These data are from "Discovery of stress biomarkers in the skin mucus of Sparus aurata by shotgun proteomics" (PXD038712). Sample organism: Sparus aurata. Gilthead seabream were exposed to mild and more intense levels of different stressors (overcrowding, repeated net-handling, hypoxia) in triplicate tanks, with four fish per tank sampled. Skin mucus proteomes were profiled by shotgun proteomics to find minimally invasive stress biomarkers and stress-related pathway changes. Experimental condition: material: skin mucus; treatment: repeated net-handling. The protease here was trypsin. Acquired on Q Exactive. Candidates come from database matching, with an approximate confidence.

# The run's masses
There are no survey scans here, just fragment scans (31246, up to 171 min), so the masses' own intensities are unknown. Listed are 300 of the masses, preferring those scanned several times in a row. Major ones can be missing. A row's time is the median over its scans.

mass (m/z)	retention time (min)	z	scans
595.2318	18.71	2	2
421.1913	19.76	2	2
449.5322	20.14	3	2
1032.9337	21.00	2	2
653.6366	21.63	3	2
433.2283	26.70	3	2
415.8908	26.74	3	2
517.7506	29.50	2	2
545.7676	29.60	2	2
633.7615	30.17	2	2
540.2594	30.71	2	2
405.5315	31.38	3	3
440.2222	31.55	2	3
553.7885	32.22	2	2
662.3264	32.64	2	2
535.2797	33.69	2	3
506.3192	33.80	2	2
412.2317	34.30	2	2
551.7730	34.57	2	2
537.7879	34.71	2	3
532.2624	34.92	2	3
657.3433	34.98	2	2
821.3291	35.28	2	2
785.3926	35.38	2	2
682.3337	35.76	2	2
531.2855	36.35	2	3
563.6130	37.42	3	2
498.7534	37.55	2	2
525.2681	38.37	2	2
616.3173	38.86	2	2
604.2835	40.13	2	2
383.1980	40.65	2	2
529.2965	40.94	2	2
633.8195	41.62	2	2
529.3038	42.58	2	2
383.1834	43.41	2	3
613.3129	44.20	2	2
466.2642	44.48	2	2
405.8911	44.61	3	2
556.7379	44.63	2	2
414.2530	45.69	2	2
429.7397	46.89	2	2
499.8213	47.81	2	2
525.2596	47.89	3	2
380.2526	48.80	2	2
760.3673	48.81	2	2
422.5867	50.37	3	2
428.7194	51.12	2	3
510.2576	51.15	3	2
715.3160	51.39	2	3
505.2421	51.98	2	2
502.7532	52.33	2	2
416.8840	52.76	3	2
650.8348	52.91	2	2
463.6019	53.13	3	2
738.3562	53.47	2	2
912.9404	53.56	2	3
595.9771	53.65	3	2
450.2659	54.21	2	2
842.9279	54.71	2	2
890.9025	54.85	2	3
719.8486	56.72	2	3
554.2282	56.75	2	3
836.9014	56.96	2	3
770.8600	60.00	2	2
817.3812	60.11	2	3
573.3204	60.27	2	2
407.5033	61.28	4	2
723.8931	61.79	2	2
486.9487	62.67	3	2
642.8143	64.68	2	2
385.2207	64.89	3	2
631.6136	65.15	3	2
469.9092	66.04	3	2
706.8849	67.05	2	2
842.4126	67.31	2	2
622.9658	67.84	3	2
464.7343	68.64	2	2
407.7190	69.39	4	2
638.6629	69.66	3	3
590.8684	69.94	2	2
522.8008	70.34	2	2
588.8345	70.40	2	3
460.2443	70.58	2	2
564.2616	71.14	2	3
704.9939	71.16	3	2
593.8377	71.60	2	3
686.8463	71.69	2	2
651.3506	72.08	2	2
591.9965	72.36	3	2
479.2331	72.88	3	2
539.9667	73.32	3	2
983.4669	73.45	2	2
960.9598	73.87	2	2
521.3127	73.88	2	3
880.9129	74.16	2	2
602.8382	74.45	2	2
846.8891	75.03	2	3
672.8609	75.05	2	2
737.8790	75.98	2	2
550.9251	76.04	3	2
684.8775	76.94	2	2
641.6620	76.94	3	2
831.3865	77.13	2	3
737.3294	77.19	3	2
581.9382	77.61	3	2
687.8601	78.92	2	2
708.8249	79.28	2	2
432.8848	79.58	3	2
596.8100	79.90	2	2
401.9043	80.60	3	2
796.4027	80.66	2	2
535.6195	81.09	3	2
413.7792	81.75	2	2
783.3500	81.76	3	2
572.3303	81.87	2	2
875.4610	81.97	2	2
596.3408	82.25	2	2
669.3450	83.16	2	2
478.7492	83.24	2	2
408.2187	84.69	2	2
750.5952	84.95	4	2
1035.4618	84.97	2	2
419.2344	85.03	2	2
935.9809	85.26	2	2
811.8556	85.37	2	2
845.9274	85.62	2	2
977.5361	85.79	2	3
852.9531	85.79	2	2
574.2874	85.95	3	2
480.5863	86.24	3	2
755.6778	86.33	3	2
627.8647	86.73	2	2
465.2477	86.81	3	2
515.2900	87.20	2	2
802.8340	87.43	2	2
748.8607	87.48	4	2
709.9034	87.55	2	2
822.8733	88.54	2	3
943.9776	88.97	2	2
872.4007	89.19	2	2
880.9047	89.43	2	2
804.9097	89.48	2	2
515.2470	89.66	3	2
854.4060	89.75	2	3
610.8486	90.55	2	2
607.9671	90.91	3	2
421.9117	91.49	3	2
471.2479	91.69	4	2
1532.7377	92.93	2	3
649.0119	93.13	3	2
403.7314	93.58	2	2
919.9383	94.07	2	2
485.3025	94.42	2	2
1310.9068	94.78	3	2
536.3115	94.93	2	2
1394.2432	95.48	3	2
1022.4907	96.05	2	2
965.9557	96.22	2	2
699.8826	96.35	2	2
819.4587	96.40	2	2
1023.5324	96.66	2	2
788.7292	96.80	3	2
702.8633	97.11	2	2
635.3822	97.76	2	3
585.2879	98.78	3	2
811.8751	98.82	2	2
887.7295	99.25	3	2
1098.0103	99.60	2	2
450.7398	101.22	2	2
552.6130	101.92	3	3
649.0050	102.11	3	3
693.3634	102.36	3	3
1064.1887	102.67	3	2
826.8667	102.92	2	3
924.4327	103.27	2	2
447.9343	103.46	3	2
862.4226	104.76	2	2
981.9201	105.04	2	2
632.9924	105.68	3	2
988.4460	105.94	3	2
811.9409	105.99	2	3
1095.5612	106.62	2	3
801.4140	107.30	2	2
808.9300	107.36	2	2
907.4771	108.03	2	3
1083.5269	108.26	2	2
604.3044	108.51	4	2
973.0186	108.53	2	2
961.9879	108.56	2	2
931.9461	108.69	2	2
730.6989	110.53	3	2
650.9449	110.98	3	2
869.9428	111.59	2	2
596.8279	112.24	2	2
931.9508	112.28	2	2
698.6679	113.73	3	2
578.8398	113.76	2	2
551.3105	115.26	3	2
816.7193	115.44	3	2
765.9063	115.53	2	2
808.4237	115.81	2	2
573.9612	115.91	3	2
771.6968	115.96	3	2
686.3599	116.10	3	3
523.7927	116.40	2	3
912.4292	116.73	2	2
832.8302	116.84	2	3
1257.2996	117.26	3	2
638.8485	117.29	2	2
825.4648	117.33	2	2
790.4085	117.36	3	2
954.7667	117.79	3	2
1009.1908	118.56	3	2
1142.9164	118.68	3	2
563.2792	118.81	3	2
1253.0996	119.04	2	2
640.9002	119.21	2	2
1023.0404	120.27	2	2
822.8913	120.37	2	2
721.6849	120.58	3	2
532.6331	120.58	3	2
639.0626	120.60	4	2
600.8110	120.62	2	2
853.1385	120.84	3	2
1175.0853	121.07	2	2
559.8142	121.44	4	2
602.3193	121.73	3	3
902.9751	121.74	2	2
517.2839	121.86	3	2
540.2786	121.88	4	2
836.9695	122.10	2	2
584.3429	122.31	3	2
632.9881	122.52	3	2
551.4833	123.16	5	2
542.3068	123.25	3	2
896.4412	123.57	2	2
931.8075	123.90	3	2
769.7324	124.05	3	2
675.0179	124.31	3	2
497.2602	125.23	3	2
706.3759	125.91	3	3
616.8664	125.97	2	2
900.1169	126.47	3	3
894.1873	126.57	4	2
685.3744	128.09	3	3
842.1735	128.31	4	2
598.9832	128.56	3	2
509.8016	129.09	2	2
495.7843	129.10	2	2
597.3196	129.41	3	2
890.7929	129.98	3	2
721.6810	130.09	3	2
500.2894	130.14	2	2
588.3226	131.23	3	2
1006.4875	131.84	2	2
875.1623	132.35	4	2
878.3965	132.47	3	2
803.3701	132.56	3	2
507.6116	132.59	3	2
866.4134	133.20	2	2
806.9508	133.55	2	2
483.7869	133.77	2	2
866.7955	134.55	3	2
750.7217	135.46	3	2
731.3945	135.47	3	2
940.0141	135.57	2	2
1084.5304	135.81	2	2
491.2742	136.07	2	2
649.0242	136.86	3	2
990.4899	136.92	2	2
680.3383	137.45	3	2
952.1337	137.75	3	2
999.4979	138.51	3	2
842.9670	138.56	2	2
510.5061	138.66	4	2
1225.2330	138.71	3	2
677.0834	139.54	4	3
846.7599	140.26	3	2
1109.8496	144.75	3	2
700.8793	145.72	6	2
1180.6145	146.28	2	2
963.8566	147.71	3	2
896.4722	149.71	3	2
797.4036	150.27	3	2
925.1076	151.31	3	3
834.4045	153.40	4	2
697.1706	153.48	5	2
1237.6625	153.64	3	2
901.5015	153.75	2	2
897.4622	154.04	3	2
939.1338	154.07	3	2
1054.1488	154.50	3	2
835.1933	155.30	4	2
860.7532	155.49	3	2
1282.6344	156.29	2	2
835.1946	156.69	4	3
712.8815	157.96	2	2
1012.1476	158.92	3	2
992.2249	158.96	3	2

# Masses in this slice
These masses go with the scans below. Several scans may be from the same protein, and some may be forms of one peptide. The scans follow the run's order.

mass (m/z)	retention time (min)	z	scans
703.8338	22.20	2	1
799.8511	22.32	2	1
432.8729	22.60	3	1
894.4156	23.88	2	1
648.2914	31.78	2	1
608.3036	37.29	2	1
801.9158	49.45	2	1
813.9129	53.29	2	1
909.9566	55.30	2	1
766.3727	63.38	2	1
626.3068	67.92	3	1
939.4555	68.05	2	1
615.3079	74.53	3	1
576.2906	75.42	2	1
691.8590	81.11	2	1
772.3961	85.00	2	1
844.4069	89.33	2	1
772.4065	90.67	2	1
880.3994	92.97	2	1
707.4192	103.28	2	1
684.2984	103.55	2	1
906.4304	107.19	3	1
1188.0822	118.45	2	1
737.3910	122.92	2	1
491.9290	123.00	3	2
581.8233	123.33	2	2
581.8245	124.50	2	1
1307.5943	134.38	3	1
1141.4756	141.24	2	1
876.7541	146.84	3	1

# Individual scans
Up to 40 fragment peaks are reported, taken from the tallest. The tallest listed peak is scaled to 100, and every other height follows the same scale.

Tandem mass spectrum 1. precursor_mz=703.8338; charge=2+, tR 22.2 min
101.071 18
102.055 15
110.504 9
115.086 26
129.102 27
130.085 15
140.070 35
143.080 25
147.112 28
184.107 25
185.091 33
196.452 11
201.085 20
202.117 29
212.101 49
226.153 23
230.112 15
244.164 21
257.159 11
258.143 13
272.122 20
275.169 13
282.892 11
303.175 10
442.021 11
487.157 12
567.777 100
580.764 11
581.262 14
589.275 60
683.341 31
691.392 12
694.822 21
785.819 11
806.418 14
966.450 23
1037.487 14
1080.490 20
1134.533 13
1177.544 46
Interpretation: QTPNC[+57.0215]DTTTLQK, probability 99%
Source protein: Complement C3-like (LOC115582857, A0A671YR33)
Peaks accounted for: a1 at 101.07 | y1-18 at 129.10 | y1-17 at 130.09 | y1 at 147.11 | a2 at 202.12 | b2-18 at 212.10 | b2 at 230.11 | y2-18 at 257.16 | y2-17 at 258.14 | y2 at 275.17 | internal-PNC[+57.0215]D at 487.16 | y10-17^2 at 580.76 | y10-17^2 iso1 at 581.26 | y10^2 at 589.28 | y6 at 691.39 | prec-18^2 at 694.82 | y7 at 806.42 | y8 at 966.45 | y9 at 1080.49 | y10 at 1177.54

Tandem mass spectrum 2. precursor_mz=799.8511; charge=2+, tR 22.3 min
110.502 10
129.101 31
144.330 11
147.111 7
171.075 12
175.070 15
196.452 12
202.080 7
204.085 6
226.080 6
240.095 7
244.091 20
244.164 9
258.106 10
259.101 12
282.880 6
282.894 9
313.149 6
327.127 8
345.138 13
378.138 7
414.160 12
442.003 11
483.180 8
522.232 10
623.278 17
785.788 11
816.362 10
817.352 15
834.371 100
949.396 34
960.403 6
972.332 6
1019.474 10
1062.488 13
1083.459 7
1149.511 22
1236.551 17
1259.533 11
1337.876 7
Interpretation: SSSTSSLDPNTC[+57.0215]NTK, probability 99%
Source protein: Protein phosphatase 1 regulatory subunit (PPP1R12A, A0A671XEX0)
Peaks accounted for: y1-18 at 129.10 | y1 at 147.11 | b2 at 175.07 | b3-18 at 244.09 | internal-PNT at 313.15 | internal-DPN at 327.13 | b4-18 at 345.14 | y4 at 522.23 | y5 at 623.28 | y7-18 at 816.36 | y7-17 at 817.35 | y7 at 834.37 | y8 at 949.40 | y9 at 1062.49 | y10 at 1149.51 | y11 at 1236.55

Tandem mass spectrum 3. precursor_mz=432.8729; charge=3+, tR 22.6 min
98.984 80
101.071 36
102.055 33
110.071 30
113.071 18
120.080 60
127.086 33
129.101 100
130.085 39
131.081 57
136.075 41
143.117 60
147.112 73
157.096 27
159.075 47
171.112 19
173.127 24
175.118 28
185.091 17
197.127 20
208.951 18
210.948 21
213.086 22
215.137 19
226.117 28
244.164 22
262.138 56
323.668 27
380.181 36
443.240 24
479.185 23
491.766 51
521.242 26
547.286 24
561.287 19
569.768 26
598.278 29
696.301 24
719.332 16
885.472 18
Interpretation: TGPDEHVEAVDK, probability 99%
Source protein: Alanyl-tRNA synthetase domain containing 1 (AARSD1, A0A671U1Q3)
Peaks accounted for: immonium E at 102.06 | immonium H at 110.07 | y1-18 at 129.10 | y1-17 at 130.09 | a2 at 131.08 | y1 at 147.11 | b2 at 159.08 | y2 at 262.14 | y10^3 at 380.18 | internal-PDEH at 479.19 | y9^2 at 521.24 | y5 at 561.29 | y10^2 at 569.77 | y11^2 at 598.28

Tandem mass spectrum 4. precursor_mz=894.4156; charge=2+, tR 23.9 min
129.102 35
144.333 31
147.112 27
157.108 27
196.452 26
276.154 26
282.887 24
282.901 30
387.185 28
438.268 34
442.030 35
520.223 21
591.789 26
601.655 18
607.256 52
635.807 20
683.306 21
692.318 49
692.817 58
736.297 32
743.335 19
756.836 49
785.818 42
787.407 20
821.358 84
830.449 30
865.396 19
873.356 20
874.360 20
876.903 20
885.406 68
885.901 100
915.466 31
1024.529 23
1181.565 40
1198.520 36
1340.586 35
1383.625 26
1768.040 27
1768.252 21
Interpretation: RPAVYAEQHESDEEK, probability 99%
Source protein: Calpain small 1a (capns1a, U5YQT2)
Peaks accounted for: y1-18 at 129.10 | y1 at 147.11 | y2 at 276.15 | y3-18 at 387.19 | y4 at 520.22 | y5 at 607.26 | b12-18^2 at 683.31 | b12^2 at 692.32 | b12^2 iso1 at 692.82 | y6 at 736.30 | b13^2 at 756.84 | b7 at 787.41 | b14^2 at 821.36 | y7 at 873.36 | y7 iso1 at 874.36 | prec-18^2 at 885.41 | prec-17^2 at 885.90 | b8 at 915.47 | b10 at 1181.57 | b12 at 1383.63

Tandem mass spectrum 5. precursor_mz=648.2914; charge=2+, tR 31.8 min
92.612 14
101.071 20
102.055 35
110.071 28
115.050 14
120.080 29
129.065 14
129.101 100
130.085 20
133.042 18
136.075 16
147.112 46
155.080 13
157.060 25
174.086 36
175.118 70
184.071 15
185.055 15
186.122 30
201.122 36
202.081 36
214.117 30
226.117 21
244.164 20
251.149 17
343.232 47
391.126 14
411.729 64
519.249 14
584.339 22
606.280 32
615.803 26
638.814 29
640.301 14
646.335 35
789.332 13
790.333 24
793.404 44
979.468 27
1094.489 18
Interpretation: NSDGEFSSEPVK, probability 99%
Source protein: Nucleoporin 160 (NUP160, A0A671XY80)
Peaks accounted for: immonium E at 102.06 | immonium F at 120.08 | y1-18 at 129.10 | y1-17 at 130.09 | y1 at 147.11 | a2 at 174.09 | b2-18 at 184.07 | b2-17 at 185.06 | b2 at 202.08 | y3 at 343.23 | y6 at 646.34 | y7 at 793.40 | y9 at 979.47 | y10 at 1094.49

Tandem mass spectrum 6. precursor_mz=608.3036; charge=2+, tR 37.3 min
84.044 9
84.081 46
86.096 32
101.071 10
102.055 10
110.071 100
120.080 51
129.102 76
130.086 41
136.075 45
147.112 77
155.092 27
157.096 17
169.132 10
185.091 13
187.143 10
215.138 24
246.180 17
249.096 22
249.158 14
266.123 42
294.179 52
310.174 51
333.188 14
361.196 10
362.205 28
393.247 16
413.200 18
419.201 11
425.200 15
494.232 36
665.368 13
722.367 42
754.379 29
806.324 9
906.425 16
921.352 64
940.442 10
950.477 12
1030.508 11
Interpretation: HQLDPSIDYK, probability 99%
Source protein: POF1B helix-loop-helix domain-containing protein (pof1b, A0A671VT07)
Peaks accounted for: immonium Q-17 at 84.04 | immonium K-17 at 84.08 | immonium L/I at 86.10 | immonium Q at 101.07 | immonium H at 110.07 | y1-18 at 129.10 | y1-17 at 130.09 | immonium Y at 136.08 | y1 at 147.11 | internal-PS-28 at 157.10 | internal-PS at 185.09 | b2-17 at 249.10 | b2 at 266.12 | y2 at 310.17 | b3-18 at 361.20 | internal-LDPS at 413.20 | y7^2 at 419.20 | y3 at 425.20 | b4 at 494.23 | y6 at 722.37 | b8 at 906.43 | y8 at 950.48

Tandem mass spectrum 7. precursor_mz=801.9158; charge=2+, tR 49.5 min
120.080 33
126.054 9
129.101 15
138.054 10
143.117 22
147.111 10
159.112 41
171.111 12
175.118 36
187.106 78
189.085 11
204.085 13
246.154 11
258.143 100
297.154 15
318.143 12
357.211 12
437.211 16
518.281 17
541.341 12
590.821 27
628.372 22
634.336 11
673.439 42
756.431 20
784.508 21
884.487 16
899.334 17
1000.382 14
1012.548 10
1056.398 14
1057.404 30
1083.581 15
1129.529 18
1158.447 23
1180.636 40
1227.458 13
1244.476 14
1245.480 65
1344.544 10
Interpretation: STFSPAQQQSPVVAR, probability 99%
Source protein: Uncharacterized LOC115592155 (LOC115592155, A0A671VDG3)
Peaks accounted for: immonium F at 120.08 | y1 at 175.12 | b2 at 189.09 | y2 at 246.15 | internal-PAQ at 297.15 | b3-18 at 318.14 | y5 at 541.34 | y11^2 at 590.82 | y6 at 628.37 | y12^2 at 634.34 | y7 at 756.43 | y8 at 884.49 | y9 at 1012.55 | y10 at 1083.58 | y11 at 1180.64
Further peaks fit a co-eluting peptide: SVAVSTGTGEC[+57.0215]DFDR (2+), giving b2 at 187.11 | b3 at 258.14 | b4 at 357.21 | y3 at 437.21 | y9 at 1056.40 | y11 at 1244.48

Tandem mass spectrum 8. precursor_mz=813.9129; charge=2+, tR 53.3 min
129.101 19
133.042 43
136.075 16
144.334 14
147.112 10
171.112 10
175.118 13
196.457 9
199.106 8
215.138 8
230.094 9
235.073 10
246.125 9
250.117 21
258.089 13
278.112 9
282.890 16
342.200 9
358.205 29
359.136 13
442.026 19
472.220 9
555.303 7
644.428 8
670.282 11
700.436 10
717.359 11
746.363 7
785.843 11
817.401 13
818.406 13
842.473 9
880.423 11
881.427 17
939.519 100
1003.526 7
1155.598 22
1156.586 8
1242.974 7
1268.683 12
Interpretation: TPC[+57.0215]LSEPPAQGQLTK, probability 90%
Source protein: Uncharacterized LOC115592155 (LOC115592155, A0A671VDG3)
Peaks accounted for: y1-18 at 129.10 | immonium C(cam) at 133.04 | y1 at 147.11 | a2 at 171.11 | b2 at 199.11 | b3 at 359.14 | b4 at 472.22 | b6-18 at 670.28 | y8 at 842.47 | y9 at 939.52 | y11 at 1155.60 | y12 at 1268.68

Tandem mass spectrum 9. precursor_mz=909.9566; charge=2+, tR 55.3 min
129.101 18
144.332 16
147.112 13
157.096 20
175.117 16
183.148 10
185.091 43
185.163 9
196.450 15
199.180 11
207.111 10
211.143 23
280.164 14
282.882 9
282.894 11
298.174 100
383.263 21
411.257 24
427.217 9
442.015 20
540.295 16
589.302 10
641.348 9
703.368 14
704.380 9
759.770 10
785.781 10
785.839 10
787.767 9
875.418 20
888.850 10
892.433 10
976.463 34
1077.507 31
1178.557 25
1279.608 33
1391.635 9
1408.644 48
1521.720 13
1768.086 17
Interpretation: SPLIETTTTGDNNQSLK, probability 99%
Source protein: Protein phosphatase 1 regulatory subunit (PPP1R12A, A0A671XEX0)
Peaks accounted for: y1-18 at 129.10 | y1 at 147.11 | a2 at 157.10 | internal-PL-28 at 183.15 | b2 at 185.09 | internal-PL at 211.14 | b3-18 at 280.16 | b3 at 298.17 | a4 at 383.26 | b4 at 411.26 | b5 at 540.30 | b6 at 641.35 | y6 at 703.37 | y8 at 875.42 | y9 at 976.46 | y10 at 1077.51 | y11 at 1178.56 | y12 at 1279.61 | y13 at 1408.64 | y14 at 1521.72

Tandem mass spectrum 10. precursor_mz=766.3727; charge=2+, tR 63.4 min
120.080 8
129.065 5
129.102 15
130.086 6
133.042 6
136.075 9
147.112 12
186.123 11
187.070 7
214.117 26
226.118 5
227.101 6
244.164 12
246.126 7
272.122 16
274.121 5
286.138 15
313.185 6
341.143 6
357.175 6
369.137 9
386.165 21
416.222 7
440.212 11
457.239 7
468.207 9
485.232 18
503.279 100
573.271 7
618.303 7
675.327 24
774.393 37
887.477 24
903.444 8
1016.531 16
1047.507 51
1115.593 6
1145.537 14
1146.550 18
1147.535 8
Interpretation: GDVNVC[+57.0215]IVGDPSTAK, probability 99%
Source protein: DNA replication licensing factor MCM6 (MCM6, A0A671TUN1)
Peaks accounted for: y1-18 at 129.10 | y1-17 at 130.09 | immonium C(cam) at 133.04 | y1 at 147.11 | internal-VN-28 at 186.12 | internal-VN at 214.12 | internal-C[+57.0215]I-28 at 246.13 | b3 at 272.12 | internal-C[+57.0215]I at 274.12 | internal-PST at 286.14 | internal-VNV at 313.19 | internal-PSTA at 357.18 | b4-17 at 369.14 | b4 at 386.17 | a5 at 457.24 | b5-17 at 468.21 | b5 at 485.23 | y5 at 503.28 | y6 at 618.30 | y7 at 675.33 | y8 at 774.39 | y9 at 887.48 | y10 at 1047.51

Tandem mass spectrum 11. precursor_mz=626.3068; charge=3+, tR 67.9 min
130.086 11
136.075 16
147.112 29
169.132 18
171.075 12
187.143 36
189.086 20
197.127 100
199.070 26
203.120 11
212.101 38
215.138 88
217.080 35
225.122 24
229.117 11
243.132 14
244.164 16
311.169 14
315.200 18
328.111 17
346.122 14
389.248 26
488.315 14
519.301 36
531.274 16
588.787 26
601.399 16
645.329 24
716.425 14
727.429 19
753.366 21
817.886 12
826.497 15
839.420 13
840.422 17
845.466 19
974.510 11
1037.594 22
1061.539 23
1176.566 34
Interpretation: EIESEIDSEEDLVNKK, probability 99%
Source protein: DNA replication licensing factor MCM6 (MCM6, A0A671TUN1)
Peaks accounted for: y1-17 at 130.09 | y1 at 147.11 | internal-ES-28 at 189.09 | internal-ES-18 at 199.07 | a2 at 215.14 | internal-ES at 217.08 | b2-18 at 225.12 | internal-ID at 229.12 | b2 at 243.13 | internal-ESE-18 at 328.11 | internal-ESE at 346.12 | y3 at 389.25 | y4 at 488.32 | y9^2 at 531.27 | y10^2 at 588.79 | y5 at 601.40 | y11^2 at 645.33 | y6 at 716.43 | y13^2 at 753.37 | y14^2 at 817.89 | y7 at 845.47 | y8 at 974.51 | y9 at 1061.54 | y10 at 1176.57
Further peaks fit a co-eluting peptide: TIPNVTPLTPAK (2+), giving y3 at 315.20 | y7 at 727.43 | y8 at 826.50 | y10 at 1037.59

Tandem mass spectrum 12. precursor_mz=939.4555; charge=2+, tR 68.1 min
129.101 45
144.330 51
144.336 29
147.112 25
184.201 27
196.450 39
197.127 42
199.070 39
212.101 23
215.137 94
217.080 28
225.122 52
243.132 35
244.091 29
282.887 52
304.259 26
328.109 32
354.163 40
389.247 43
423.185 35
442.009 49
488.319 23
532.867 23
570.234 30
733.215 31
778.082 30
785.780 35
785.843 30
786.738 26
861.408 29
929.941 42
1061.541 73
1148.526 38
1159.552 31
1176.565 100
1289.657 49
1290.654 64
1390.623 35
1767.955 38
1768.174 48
Interpretation: EIESEIDSEEDLVNKK isolated at M+1, probability 90%
Source protein: DNA replication licensing factor MCM6 (MCM6, A0A671TUN1)
Peaks accounted for: y1-18 at 129.10 | y1 at 147.11 | a2 at 215.14 | b2-18 at 225.12 | b2 at 243.13 | b3-18 at 354.16 | y3 at 389.25 | y4 at 488.32 | b5-18 at 570.23 | prec-18^2 at 929.94 | y9 at 1061.54 | y10 at 1176.57 | y11 at 1289.66 | y11 iso1 at 1290.65

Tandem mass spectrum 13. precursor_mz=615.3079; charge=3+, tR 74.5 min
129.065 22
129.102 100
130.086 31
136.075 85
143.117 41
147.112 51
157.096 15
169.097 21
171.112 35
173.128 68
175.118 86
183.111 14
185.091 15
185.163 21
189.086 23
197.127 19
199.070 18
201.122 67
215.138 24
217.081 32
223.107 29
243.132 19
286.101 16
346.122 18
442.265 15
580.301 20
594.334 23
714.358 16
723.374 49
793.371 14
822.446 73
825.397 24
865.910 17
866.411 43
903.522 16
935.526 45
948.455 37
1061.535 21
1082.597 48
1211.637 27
Interpretation: ISSESEEFIVEQYKR, probability 99%
Source protein: DNA replication licensing factor MCM6 (MCM6, A0A671TUN1)
Peaks accounted for: immonium Y at 136.08 | a2 at 173.13 | y1 at 175.12 | b2-18 at 183.11 | internal-SE-28 at 189.09 | internal-SE-18 at 199.07 | b2 at 201.12 | internal-SE at 217.08 | internal-ESE at 346.12 | y4 at 594.33 | y11^2 at 714.36 | y5 at 723.37 | y6 at 822.45 | y14^2 at 865.91 | y7 at 935.53 | y8 at 1082.60 | y9 at 1211.64

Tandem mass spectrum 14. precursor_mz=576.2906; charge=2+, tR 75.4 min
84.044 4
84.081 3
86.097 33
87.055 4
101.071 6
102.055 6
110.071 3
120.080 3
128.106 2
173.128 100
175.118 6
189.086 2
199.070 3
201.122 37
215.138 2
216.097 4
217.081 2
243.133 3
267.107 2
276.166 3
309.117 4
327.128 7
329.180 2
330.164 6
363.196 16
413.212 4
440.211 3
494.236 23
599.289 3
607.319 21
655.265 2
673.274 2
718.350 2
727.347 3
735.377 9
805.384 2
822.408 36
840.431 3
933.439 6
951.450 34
Interpretation: SLESQLMSTR, probability 99%
Source protein: POF1B helix-loop-helix domain-containing protein (pof1b, A0A671VT07)
Peaks accounted for: immonium E-18 at 84.04 | immonium L/I at 86.10 | immonium Q at 101.07 | immonium E at 102.06 | a2 at 173.13 | y1 at 175.12 | internal-ST at 189.09 | internal-ES-18 at 199.07 | b2 at 201.12 | internal-LE-28 at 215.14 | internal-SQ at 216.10 | internal-ES at 217.08 | internal-LE at 243.13 | y2 at 276.17 | internal-SQL at 329.18 | b3 at 330.16 | y3 at 363.20 | y4 at 494.24 | y5 at 607.32 | y6-17 at 718.35 | y6 at 735.38 | y7-17 at 805.38 | y7 at 822.41 | y8-18 at 933.44 | y8 at 951.45

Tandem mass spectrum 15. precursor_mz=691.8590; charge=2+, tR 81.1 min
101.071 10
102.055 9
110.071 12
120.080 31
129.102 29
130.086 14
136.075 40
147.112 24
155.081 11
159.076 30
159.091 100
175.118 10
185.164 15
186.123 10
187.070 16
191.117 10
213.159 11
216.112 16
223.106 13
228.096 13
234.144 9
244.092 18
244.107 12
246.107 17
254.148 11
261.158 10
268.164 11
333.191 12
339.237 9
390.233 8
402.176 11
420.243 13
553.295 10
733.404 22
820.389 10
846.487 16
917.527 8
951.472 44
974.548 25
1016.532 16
Interpretation: TGSYGALAEITATK, probability 99%
Source protein: Protein phosphatase 1 regulatory subunit (PPP1R12A, A0A671XEX0)
Peaks accounted for: immonium E at 102.06 | y1-18 at 129.10 | y1-17 at 130.09 | immonium Y at 136.08 | y1 at 147.11 | b2 at 159.08 | b3-18 at 228.10 | b3 at 246.11 | y4 at 420.24 | y7 at 733.40 | y8 at 846.49 | y9 at 917.53 | y10 at 974.55
Further peaks fit a co-eluting peptide: DAGWPETAYGVSK (2+), giving b2 at 187.07 | y2 at 234.14 | b3 at 244.09 | y4 at 390.23 | y5 at 553.30 | y9 at 951.47

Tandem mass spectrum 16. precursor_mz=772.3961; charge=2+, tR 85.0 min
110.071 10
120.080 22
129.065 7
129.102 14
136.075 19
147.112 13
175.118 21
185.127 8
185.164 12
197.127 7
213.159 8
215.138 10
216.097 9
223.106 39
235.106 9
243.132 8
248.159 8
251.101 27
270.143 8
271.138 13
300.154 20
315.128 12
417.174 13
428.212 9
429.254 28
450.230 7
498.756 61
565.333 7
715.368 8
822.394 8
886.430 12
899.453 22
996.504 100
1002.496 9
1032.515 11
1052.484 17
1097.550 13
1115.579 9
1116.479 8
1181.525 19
Interpretation: IADFTPPSPSQIDR, probability 90%
Source protein: Dual specificity protein phosphatase 23 (DUSP23, A0A671WCN5)
Peaks accounted for: immonium F at 120.08 | y1 at 175.12 | b2 at 185.13 | internal-SQ at 216.10 | b3 at 300.15 | y8^2 at 450.23 | y9^2 at 498.76 | y6 at 715.37 | y8 at 899.45 | y9 at 996.50 | y10 at 1097.55

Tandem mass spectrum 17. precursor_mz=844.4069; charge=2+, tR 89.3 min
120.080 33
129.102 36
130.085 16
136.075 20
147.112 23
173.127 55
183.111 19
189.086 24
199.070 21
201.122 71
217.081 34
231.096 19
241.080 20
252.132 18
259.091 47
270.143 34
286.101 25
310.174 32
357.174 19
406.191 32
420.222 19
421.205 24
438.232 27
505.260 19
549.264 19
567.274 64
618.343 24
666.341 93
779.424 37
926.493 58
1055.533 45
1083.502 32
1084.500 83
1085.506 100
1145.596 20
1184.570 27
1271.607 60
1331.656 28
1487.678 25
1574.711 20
Compared with scan 13, this peptide measures about 156.10 Da lighter. Shared peaks include scan 13's b2. Shifted by that mass: scan 13's y4 to 438.23 (y3 here), y5 to 567.27 (y4 here), y6 to 666.34 (y5 here), y7 to 779.42 (y6 here), y8 to 926.49 (y7 here).
Interpretation: ISSESEEFIVEQYK, probability 99%
Source protein: DNA replication licensing factor MCM6 (MCM6, A0A671TUN1)
Peaks accounted for: immonium F at 120.08 | y1-18 at 129.10 | y1-17 at 130.09 | immonium Y at 136.08 | y1 at 147.11 | a2 at 173.13 | b2-18 at 183.11 | internal-SE-28 at 189.09 | internal-SE-18 at 199.07 | b2 at 201.12 | internal-SE at 217.08 | internal-EE-28 at 231.10 | internal-EE-18 at 241.08 | internal-EE at 259.09 | b3-18 at 270.14 | y2 at 310.17 | internal-VEQ at 357.17 | y3-18 at 420.22 | y3-17 at 421.21 | y3 at 438.23 | y4-18 at 549.26 | y4 at 567.27 | y5 at 666.34 | y6 at 779.42 | y7 at 926.49 | y8 at 1055.53 | y9 at 1184.57 | y10 at 1271.61 | y12 at 1487.68 | y13 at 1574.71

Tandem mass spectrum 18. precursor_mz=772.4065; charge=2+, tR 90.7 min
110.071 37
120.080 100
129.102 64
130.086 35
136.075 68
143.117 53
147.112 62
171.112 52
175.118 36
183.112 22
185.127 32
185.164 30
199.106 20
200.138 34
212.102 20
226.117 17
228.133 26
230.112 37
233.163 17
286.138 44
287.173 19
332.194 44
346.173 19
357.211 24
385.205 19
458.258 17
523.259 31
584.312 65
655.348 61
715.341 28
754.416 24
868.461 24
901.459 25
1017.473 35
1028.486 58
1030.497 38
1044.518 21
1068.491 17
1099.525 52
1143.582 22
Interpretation: LAFLAC[+57.0215]NVAPTNPR, probability 99%
Source protein: DNA replication licensing factor MCM6 (MCM6, A0A671TUN1)
Peaks accounted for: immonium F at 120.08 | y1 at 175.12 | b2 at 185.13 | b3 at 332.19 | y5 at 584.31 | y6 at 655.35 | y7 at 754.42 | y8 at 868.46 | y9 at 1028.49 | y10 at 1099.53

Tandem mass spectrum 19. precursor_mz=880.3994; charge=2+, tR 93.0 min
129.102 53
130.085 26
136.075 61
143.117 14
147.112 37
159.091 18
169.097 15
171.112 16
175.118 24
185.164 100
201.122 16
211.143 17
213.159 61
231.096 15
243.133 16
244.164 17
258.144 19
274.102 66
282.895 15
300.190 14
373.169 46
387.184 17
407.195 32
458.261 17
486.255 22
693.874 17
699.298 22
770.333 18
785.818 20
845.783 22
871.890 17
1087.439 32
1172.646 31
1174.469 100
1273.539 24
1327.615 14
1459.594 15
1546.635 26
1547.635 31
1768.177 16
Interpretation: LVSDAVSGEMAYEMEK isolated at M+1, probability 99%
Source protein: Nucleoporin 160 (NUP160, A0A671XY80)
Peaks accounted for: y1-18 at 129.10 | y1-17 at 130.09 | immonium Y at 136.08 | internal-AV-28 at 143.12 | y1 at 147.11 | internal-AV at 171.11 | a2 at 185.16 | b2 at 213.16 | y2-18 at 258.14 | internal-SDA at 274.10 | b3 at 300.19 | internal-VSDA at 373.17 | y3 at 407.20 | a5 at 458.26 | b5 at 486.26 | y5 at 699.30 | y6 at 770.33 | y9 at 1087.44 | y10 at 1174.47 | y11 at 1273.54 | y13 at 1459.59 | y14 at 1546.64 | y14 iso1 at 1547.64

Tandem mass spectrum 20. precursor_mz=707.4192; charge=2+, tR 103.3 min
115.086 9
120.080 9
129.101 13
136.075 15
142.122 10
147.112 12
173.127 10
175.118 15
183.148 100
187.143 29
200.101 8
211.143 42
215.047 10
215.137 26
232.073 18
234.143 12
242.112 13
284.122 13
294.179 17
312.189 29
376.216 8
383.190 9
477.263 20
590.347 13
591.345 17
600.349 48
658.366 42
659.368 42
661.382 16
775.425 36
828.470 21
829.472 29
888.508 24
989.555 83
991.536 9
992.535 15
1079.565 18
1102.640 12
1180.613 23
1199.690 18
Interpretation: LTPITLNAITAASK, probability 99%
Source protein: Electron transfer flavoprotein subunit alpha, mitochondrial (ETFA, A0A671XRW6)
Peaks accounted for: y1-18 at 129.10 | y1 at 147.11 | internal-PI-28 at 183.15 | a2 at 187.14 | internal-PI at 211.14 | b2 at 215.14 | y2 at 234.14 | b3-18 at 294.18 | b3 at 312.19 | y4 at 376.22 | y5 at 477.26 | y6 at 590.35 | y12-18^2 at 591.35 | y12^2 at 600.35 | y7 at 661.38 | y8 at 775.43 | y9 at 888.51 | y10 at 989.56 | y11 at 1102.64 | y12 at 1199.69

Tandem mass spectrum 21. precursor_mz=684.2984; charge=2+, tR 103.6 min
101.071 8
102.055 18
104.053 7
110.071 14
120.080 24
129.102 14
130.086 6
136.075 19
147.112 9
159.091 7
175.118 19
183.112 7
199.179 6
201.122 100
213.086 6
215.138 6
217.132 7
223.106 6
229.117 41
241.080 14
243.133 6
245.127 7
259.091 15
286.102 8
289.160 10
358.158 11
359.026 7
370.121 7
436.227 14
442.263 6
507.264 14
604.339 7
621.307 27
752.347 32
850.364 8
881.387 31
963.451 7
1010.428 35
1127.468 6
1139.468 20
Interpretation: DLEEEMNAFNR, probability 99%
Source protein: Septin (SEPTIN8, A0A671YAC4)
Peaks accounted for: immonium E at 102.06 | immonium M at 104.05 | immonium F at 120.08 | y1 at 175.12 | a2 at 201.12 | internal-LE-28 at 215.14 | b2 at 229.12 | internal-EE-18 at 241.08 | internal-LE at 243.13 | internal-EE at 259.09 | y2 at 289.16 | b3 at 358.16 | y3 at 436.23 | y4 at 507.26 | y5 at 621.31 | y6 at 752.35 | y7 at 881.39 | y8 at 1010.43 | y9 at 1139.47

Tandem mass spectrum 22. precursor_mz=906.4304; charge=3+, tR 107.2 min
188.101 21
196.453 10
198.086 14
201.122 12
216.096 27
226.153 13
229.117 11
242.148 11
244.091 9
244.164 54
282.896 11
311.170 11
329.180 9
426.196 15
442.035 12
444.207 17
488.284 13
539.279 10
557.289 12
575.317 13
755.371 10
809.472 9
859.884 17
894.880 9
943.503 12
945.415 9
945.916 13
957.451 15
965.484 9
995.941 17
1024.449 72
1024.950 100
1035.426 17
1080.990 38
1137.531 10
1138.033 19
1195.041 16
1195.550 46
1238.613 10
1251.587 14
Interpretation: NTIDLIGTGNPRPSSEDDMESPFPK, probability 90%
Source protein: Protein phosphatase 6 regulatory subunit 2 (PPP6R2, A0A671VMD2)
Peaks accounted for: a2 at 188.10 | b2-18 at 198.09 | internal-ID-28 at 201.12 | b2 at 216.10 | y2-18 at 226.15 | internal-ID at 229.12 | y2 at 244.16 | b3-18 at 311.17 | b3 at 329.18 | b4-18 at 426.20 | b4 at 444.21 | y4 at 488.28 | b5-18 at 539.28 | b5 at 557.29 | y5 at 575.32 | y15^2 at 859.88 | y17^2 at 945.42 | y17^2 iso1 at 945.92 | y18^2 at 995.94 | y19^2 at 1024.45 | y19^2 iso1 at 1024.95 | y20^2 at 1080.99 | y21^2 at 1137.53 | y21^2 iso1 at 1138.03 | y22^2 at 1195.04 | y23^2 at 1251.59

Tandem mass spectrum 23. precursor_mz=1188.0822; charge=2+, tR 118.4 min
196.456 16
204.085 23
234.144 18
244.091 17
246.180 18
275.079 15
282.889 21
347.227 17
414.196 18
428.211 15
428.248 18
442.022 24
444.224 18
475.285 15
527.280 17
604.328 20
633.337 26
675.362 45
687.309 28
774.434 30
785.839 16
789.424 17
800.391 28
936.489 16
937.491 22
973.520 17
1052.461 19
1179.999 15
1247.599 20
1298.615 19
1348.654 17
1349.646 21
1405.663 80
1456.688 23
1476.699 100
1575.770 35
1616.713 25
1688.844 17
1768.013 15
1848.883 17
Interpretation: LGGEVAC[+57.0215]LVAGTNC[+57.0215]AQVAEQISK, probability 90%
Source protein: Electron transfer flavoprotein subunit alpha, mitochondrial (ETFA, A0A671XRW6)
Peaks accounted for: y2 at 234.14 | internal-GGE at 244.09 | internal-NC[+57.0215] at 275.08 | y3 at 347.23 | internal-QVAE at 428.21 | internal-VAC[+57.0215]L at 444.22 | y4 at 475.29 | b6 at 527.28 | y5 at 604.33 | y6 at 675.36 | b7 at 687.31 | y7 at 774.43 | b8 at 800.39 | y9 at 973.52 | y11 at 1247.60 | y12 at 1348.65 | y12 iso1 at 1349.65 | y13 at 1405.66 | y14 at 1476.70 | y15 at 1575.77 | y16 at 1688.84 | y17 at 1848.88

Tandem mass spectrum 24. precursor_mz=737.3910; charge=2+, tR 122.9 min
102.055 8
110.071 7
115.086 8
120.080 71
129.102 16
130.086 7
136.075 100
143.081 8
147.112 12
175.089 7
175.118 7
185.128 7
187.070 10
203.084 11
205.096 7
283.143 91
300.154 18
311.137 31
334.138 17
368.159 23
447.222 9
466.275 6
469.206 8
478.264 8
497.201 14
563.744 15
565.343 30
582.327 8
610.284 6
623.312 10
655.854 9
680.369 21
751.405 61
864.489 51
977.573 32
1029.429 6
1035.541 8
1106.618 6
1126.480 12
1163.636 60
Interpretation: YFGELLADVYRK, probability 99%
Source protein: POF1B helix-loop-helix domain-containing protein (pof1b, A0A671VT07)
Peaks accounted for: immonium E at 102.06 | immonium F at 120.08 | y1-18 at 129.10 | y1-17 at 130.09 | immonium Y at 136.08 | y1 at 147.11 | internal-LA at 185.13 | internal-GE at 187.07 | internal-FG at 205.10 | a2 at 283.14 | internal-GEL at 300.15 | b2 at 311.14 | internal-FGE at 334.14 | b3 at 368.16 | internal-FGEL at 447.22 | y3 at 466.28 | a4 at 469.21 | b4 at 497.20 | y4 at 565.34 | y10^2 at 582.33 | b5 at 610.28 | y11^2 at 655.85 | y5 at 680.37 | y6 at 751.41 | y7 at 864.49 | y8 at 977.57 | y9 at 1106.62 | y10 at 1163.64

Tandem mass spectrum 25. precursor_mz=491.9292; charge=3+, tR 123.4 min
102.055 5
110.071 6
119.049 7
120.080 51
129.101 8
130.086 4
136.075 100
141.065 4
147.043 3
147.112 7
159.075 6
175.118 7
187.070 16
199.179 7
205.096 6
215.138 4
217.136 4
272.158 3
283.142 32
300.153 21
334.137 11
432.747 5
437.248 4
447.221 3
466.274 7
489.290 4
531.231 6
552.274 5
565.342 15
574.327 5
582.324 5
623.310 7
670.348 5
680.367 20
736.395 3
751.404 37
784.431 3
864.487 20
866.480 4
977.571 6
The same neutral mass as scan 24, at another charge and at about the same time. Shared peaks include scan 24's y1, y3, y4, y5, y6, y7, y8 and y10^2.
Interpretation: YFGELLADVYRK, probability 99%
Source protein: POF1B helix-loop-helix domain-containing protein (pof1b, A0A671VT07)
Peaks accounted for: immonium E at 102.06 | immonium F at 120.08 | y1-18 at 129.10 | y1-17 at 130.09 | immonium Y at 136.08 | y1 at 147.11 | internal-GE-28 at 159.08 | internal-GE at 187.07 | internal-FG at 205.10 | a2 at 283.14 | internal-GEL at 300.15 | internal-FGE at 334.14 | y7^2 at 432.75 | internal-FGEL at 447.22 | y3 at 466.27 | y8^2 at 489.29 | y4 at 565.34 | y10^2 at 582.32 | y5 at 680.37 | y6 at 751.40 | y7 at 864.49 | y8 at 977.57

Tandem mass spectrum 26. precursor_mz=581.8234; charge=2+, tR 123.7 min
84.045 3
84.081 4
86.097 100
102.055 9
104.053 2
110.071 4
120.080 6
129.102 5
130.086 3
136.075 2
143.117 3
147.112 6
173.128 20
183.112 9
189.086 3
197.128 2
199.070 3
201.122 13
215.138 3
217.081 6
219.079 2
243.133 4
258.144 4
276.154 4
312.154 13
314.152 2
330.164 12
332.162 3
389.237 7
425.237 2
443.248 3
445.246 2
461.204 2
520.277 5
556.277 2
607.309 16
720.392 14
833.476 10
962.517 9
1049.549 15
Interpretation: ISELLSMLEK, probability 99%
Source protein: POF1B helix-loop-helix domain-containing protein (pof1b, A0A671VT07)
Peaks accounted for: immonium E-18 at 84.05 | immonium K-17 at 84.08 | immonium L/I at 86.10 | immonium E at 102.06 | immonium M at 104.05 | y1-18 at 129.10 | y1-17 at 130.09 | y1 at 147.11 | a2 at 173.13 | b2-18 at 183.11 | internal-SE-28 at 189.09 | internal-SE-18 at 199.07 | b2 at 201.12 | internal-EL-28 at 215.14 | internal-SE at 217.08 | internal-SM at 219.08 | internal-EL at 243.13 | y2-18 at 258.14 | y2 at 276.15 | b3-18 at 312.15 | internal-LSM-18 at 314.15 | b3 at 330.16 | internal-LSM at 332.16 | y3 at 389.24 | b4-18 at 425.24 | b4 at 443.25 | internal-LLSM at 445.25 | internal-SMLE at 461.20 | y4 at 520.28 | y5 at 607.31 | y6 at 720.39 | y7 at 833.48 | y8 at 962.52 | y9 at 1049.55

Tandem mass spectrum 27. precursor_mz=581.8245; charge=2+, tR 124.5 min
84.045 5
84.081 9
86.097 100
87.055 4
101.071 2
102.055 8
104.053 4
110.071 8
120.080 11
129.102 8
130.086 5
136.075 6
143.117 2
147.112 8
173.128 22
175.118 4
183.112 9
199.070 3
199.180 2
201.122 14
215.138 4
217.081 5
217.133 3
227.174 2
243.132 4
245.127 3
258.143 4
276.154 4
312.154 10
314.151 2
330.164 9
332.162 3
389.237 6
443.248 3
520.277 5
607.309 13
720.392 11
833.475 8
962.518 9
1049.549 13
Same precursor as scan 26. The peaks in common include scan 26's y2, y3, y4, y5, y6, y7, y8 and y9.
Interpretation: ISELLSMLEK, probability 99%
Source protein: POF1B helix-loop-helix domain-containing protein (pof1b, A0A671VT07)
Peaks accounted for: immonium E-18 at 84.05 | immonium K-17 at 84.08 | immonium L/I at 86.10 | immonium E at 102.06 | immonium M at 104.05 | y1-18 at 129.10 | y1-17 at 130.09 | y1 at 147.11 | a2 at 173.13 | b2-18 at 183.11 | internal-SE-18 at 199.07 | internal-LL-28 at 199.18 | b2 at 201.12 | internal-EL-28 at 215.14 | internal-SE at 217.08 | internal-LL at 227.17 | internal-EL at 243.13 | y2-18 at 258.14 | y2 at 276.15 | b3-18 at 312.15 | internal-LSM-18 at 314.15 | b3 at 330.16 | internal-LSM at 332.16 | y3 at 389.24 | b4 at 443.25 | y4 at 520.28 | y5 at 607.31 | y6 at 720.39 | y7 at 833.48 | y8 at 962.52 | y9 at 1049.55

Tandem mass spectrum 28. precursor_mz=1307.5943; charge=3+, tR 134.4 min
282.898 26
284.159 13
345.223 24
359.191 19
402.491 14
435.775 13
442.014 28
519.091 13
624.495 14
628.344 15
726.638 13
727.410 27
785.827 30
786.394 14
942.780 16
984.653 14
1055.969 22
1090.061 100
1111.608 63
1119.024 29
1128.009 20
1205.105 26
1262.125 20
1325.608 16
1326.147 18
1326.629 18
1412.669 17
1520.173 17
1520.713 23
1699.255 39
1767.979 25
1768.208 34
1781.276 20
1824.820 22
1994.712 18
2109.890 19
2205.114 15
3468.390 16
Interpretation: TAVSYDEDEEEEDEVPMRPGSAGGAWPVSTPLGDIGR isolated at M+2, probability 60%
Source protein: Uncharacterized LOC115592155 (LOC115592155, A0A671VDG3), if the peptide is right
Peaks accounted for: internal-PVS at 284.16 | y3 at 345.22 | b4 at 359.19 | y7 at 727.41 | y22^2 at 1090.06 | y11 at 1111.61 | y26^2 at 1326.15 | y32^2 at 1699.26

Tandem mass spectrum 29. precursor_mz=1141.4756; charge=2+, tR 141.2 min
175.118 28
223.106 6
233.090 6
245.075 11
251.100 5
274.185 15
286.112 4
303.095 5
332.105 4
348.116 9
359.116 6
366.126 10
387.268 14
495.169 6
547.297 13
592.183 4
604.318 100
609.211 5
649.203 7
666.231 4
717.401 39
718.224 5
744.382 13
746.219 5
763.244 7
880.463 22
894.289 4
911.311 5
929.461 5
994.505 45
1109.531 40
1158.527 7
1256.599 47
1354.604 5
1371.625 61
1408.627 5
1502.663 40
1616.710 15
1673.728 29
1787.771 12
Interpretation: YSDENGNMDFDNYIGC[+57.0215]LVR, probability 99%
Source protein: Calpain small 1a (capns1a, U5YQT2)
Peaks accounted for: y1 at 175.12 | a2 at 223.11 | b2-18 at 233.09 | internal-DE at 245.08 | b2 at 251.10 | y2 at 274.19 | internal-NGN at 286.11 | internal-SDE at 332.11 | b3-18 at 348.12 | internal-DEN at 359.12 | b3 at 366.13 | y3 at 387.27 | b4 at 495.17 | y4 at 547.30 | b5-17 at 592.18 | y5 at 604.32 | b5 at 609.21 | b6-17 at 649.20 | b6 at 666.23 | y6 at 717.40 | b7-17 at 763.24 | y7 at 880.46 | b8-17 at 894.29 | b8 at 911.31 | y8 at 994.51 | y9 at 1109.53 | y10 at 1256.60 | y11-17 at 1354.60 | y11 at 1371.63 | y12 at 1502.66 | y13 at 1616.71 | y14 at 1673.73 | y15 at 1787.77

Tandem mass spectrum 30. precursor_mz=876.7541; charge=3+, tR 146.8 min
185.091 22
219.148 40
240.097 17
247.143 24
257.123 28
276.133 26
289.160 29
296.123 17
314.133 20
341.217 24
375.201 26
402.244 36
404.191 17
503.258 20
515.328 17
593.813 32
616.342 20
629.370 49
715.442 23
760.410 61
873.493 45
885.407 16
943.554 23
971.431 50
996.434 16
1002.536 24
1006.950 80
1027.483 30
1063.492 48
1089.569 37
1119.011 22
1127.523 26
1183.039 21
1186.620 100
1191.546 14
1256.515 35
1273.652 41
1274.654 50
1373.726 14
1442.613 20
Interpretation: VFQQLAGDDMEVSPSELMNILNR + a sodium ion in place of a proton (+21.982 Da) (site open), probability 90%
Source protein: Calpain small 1a (capns1a, U5YQT2)
Peaks accounted for: internal-SP at 185.09 | a2 at 219.15 | b2 at 247.14 | internal-QQ at 257.12 | internal-FQ at 276.13 | y2 at 289.16 | internal-PSE-18 at 296.12 | internal-PSE at 314.13 | internal-NIL at 341.22 | b3 at 375.20 | y3 at 402.24 | internal-FQQ at 404.19 | b4 at 503.26 | y4 at 515.33 | y10^2 at 593.81 | b5 at 616.34 | y5 at 629.37 | y6 at 760.41 | y7 at 873.49 | y15^2 at 885.41 | y17^2 at 971.43 | y8 at 1002.54 | y18^2 at 1006.95 | y19^2 at 1063.49 | y9 at 1089.57 | y20-17^2 at 1119.01 | y20^2 at 1127.52 | y21-17^2 at 1183.04 | y10 at 1186.62 | y21^2 at 1191.55 | b11 at 1256.52 | y11 at 1273.65 | y11 iso1 at 1274.65 | b13 at 1442.61

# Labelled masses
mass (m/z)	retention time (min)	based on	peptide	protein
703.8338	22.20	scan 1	QTPNC[+57.0215]DTTTLQK	Complement C3-like (A0A671YR33)
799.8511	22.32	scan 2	SSSTSSLDPNTC[+57.0215]NTK	PPP1R12A
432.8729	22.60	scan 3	TGPDEHVEAVDK	AARSD1
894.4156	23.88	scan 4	RPAVYAEQHESDEEK	capns1a
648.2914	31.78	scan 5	NSDGEFSSEPVK	NUP160
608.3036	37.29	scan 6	HQLDPSIDYK	pof1b
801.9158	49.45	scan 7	STFSPAQQQSPVVAR	Uncharacterized LOC115592155 (A0A671VDG3)
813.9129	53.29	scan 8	TPC[+57.0215]LSEPPAQGQLTK	Uncharacterized LOC115592155 (A0A671VDG3)
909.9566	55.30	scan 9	SPLIETTTTGDNNQSLK	PPP1R12A
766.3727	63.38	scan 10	GDVNVC[+57.0215]IVGDPSTAK	MCM6
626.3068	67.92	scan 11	EIESEIDSEEDLVNKK	MCM6
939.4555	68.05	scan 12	EIESEIDSEEDLVNKK isolated at M+1	MCM6
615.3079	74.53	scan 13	ISSESEEFIVEQYKR	MCM6
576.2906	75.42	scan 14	SLESQLMSTR	pof1b
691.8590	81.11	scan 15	TGSYGALAEITATK	PPP1R12A
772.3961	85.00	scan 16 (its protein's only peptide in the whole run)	IADFTPPSPSQIDR	DUSP23 (rests on one peptide)
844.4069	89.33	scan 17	ISSESEEFIVEQYK	MCM6
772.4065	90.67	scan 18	LAFLAC[+57.0215]NVAPTNPR	MCM6
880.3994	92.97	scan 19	LVSDAVSGEMAYEMEK isolated at M+1	NUP160
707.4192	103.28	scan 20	LTPITLNAITAASK	ETFA
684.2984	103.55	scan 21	DLEEEMNAFNR	SEPTIN8
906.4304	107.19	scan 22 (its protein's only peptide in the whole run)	NTIDLIGTGNPRPSSEDDMESPFPK	PPP6R2 (rests on one peptide)
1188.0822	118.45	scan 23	LGGEVAC[+57.0215]LVAGTNC[+57.0215]AQVAEQISK	ETFA
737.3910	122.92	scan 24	YFGELLADVYRK	pof1b
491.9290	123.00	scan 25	YFGELLADVYRK	pof1b
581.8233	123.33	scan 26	ISELLSMLEK	pof1b
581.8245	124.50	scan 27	ISELLSMLEK	pof1b
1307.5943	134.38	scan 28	TAVSYDEDEEEEDEVPMRPGSAGGAWPVSTPLGDIGR isolated at M+2 (uncertain)	Uncharacterized LOC115592155 (A0A671VDG3), if the peptide is right
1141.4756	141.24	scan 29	YSDENGNMDFDNYIGC[+57.0215]LVR	capns1a
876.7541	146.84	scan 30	VFQQLAGDDMEVSPSELMNILNR plus a sodium ion in place of a proton (+21.982 Da), site not determined	capns1a

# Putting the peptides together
- Scans 2, 9 and 15: 3 peptides of Protein phosphatase 1 regulatory subunit (PPP1R12A, A0A671XEX0). These scans cover residues 300-316, 445-458 and 578-592 of its 1071 residues.
- Scans 4, 29 and 30: 3 peptides of Calpain small 1a (capns1a, U5YQT2). These scans cover residues 33-47, 52-74 and 165-183 of its 216 residues.
- Scans 5 and 19: 2 peptides of Nucleoporin 160 (NUP160, A0A671XY80). These scans cover residues 602-617 and 1151-1162 of its 1372 residues.
- Scans 6, 14, 24, 25, 26 and 27: 4 peptides of POF1B helix-loop-helix domain-containing protein (pof1b, A0A671VT07). These scans cover residues 5-16, 36-45, 153-162 and 260-269 of its 348 residues.
- Scans 7 and 8: 2 peptides of Uncharacterized LOC115592155 (LOC115592155, A0A671VDG3). These scans cover residues 190-204 and 1139-1153 of its 1473 residues. Scan 28 may belong here too.
- Scans 10, 11, 12, 13, 17 and 18: 5 peptides of DNA replication licensing factor MCM6 (MCM6, A0A671TUN1). These scans cover residues 298-311, 390-404, 588-602 and 757-772 of its 874 residues.
- Scans 20 and 23: 2 peptides of Electron transfer flavoprotein subunit alpha, mitochondrial (ETFA, A0A671XRW6). These scans cover residues 93-129 of its 392 residues.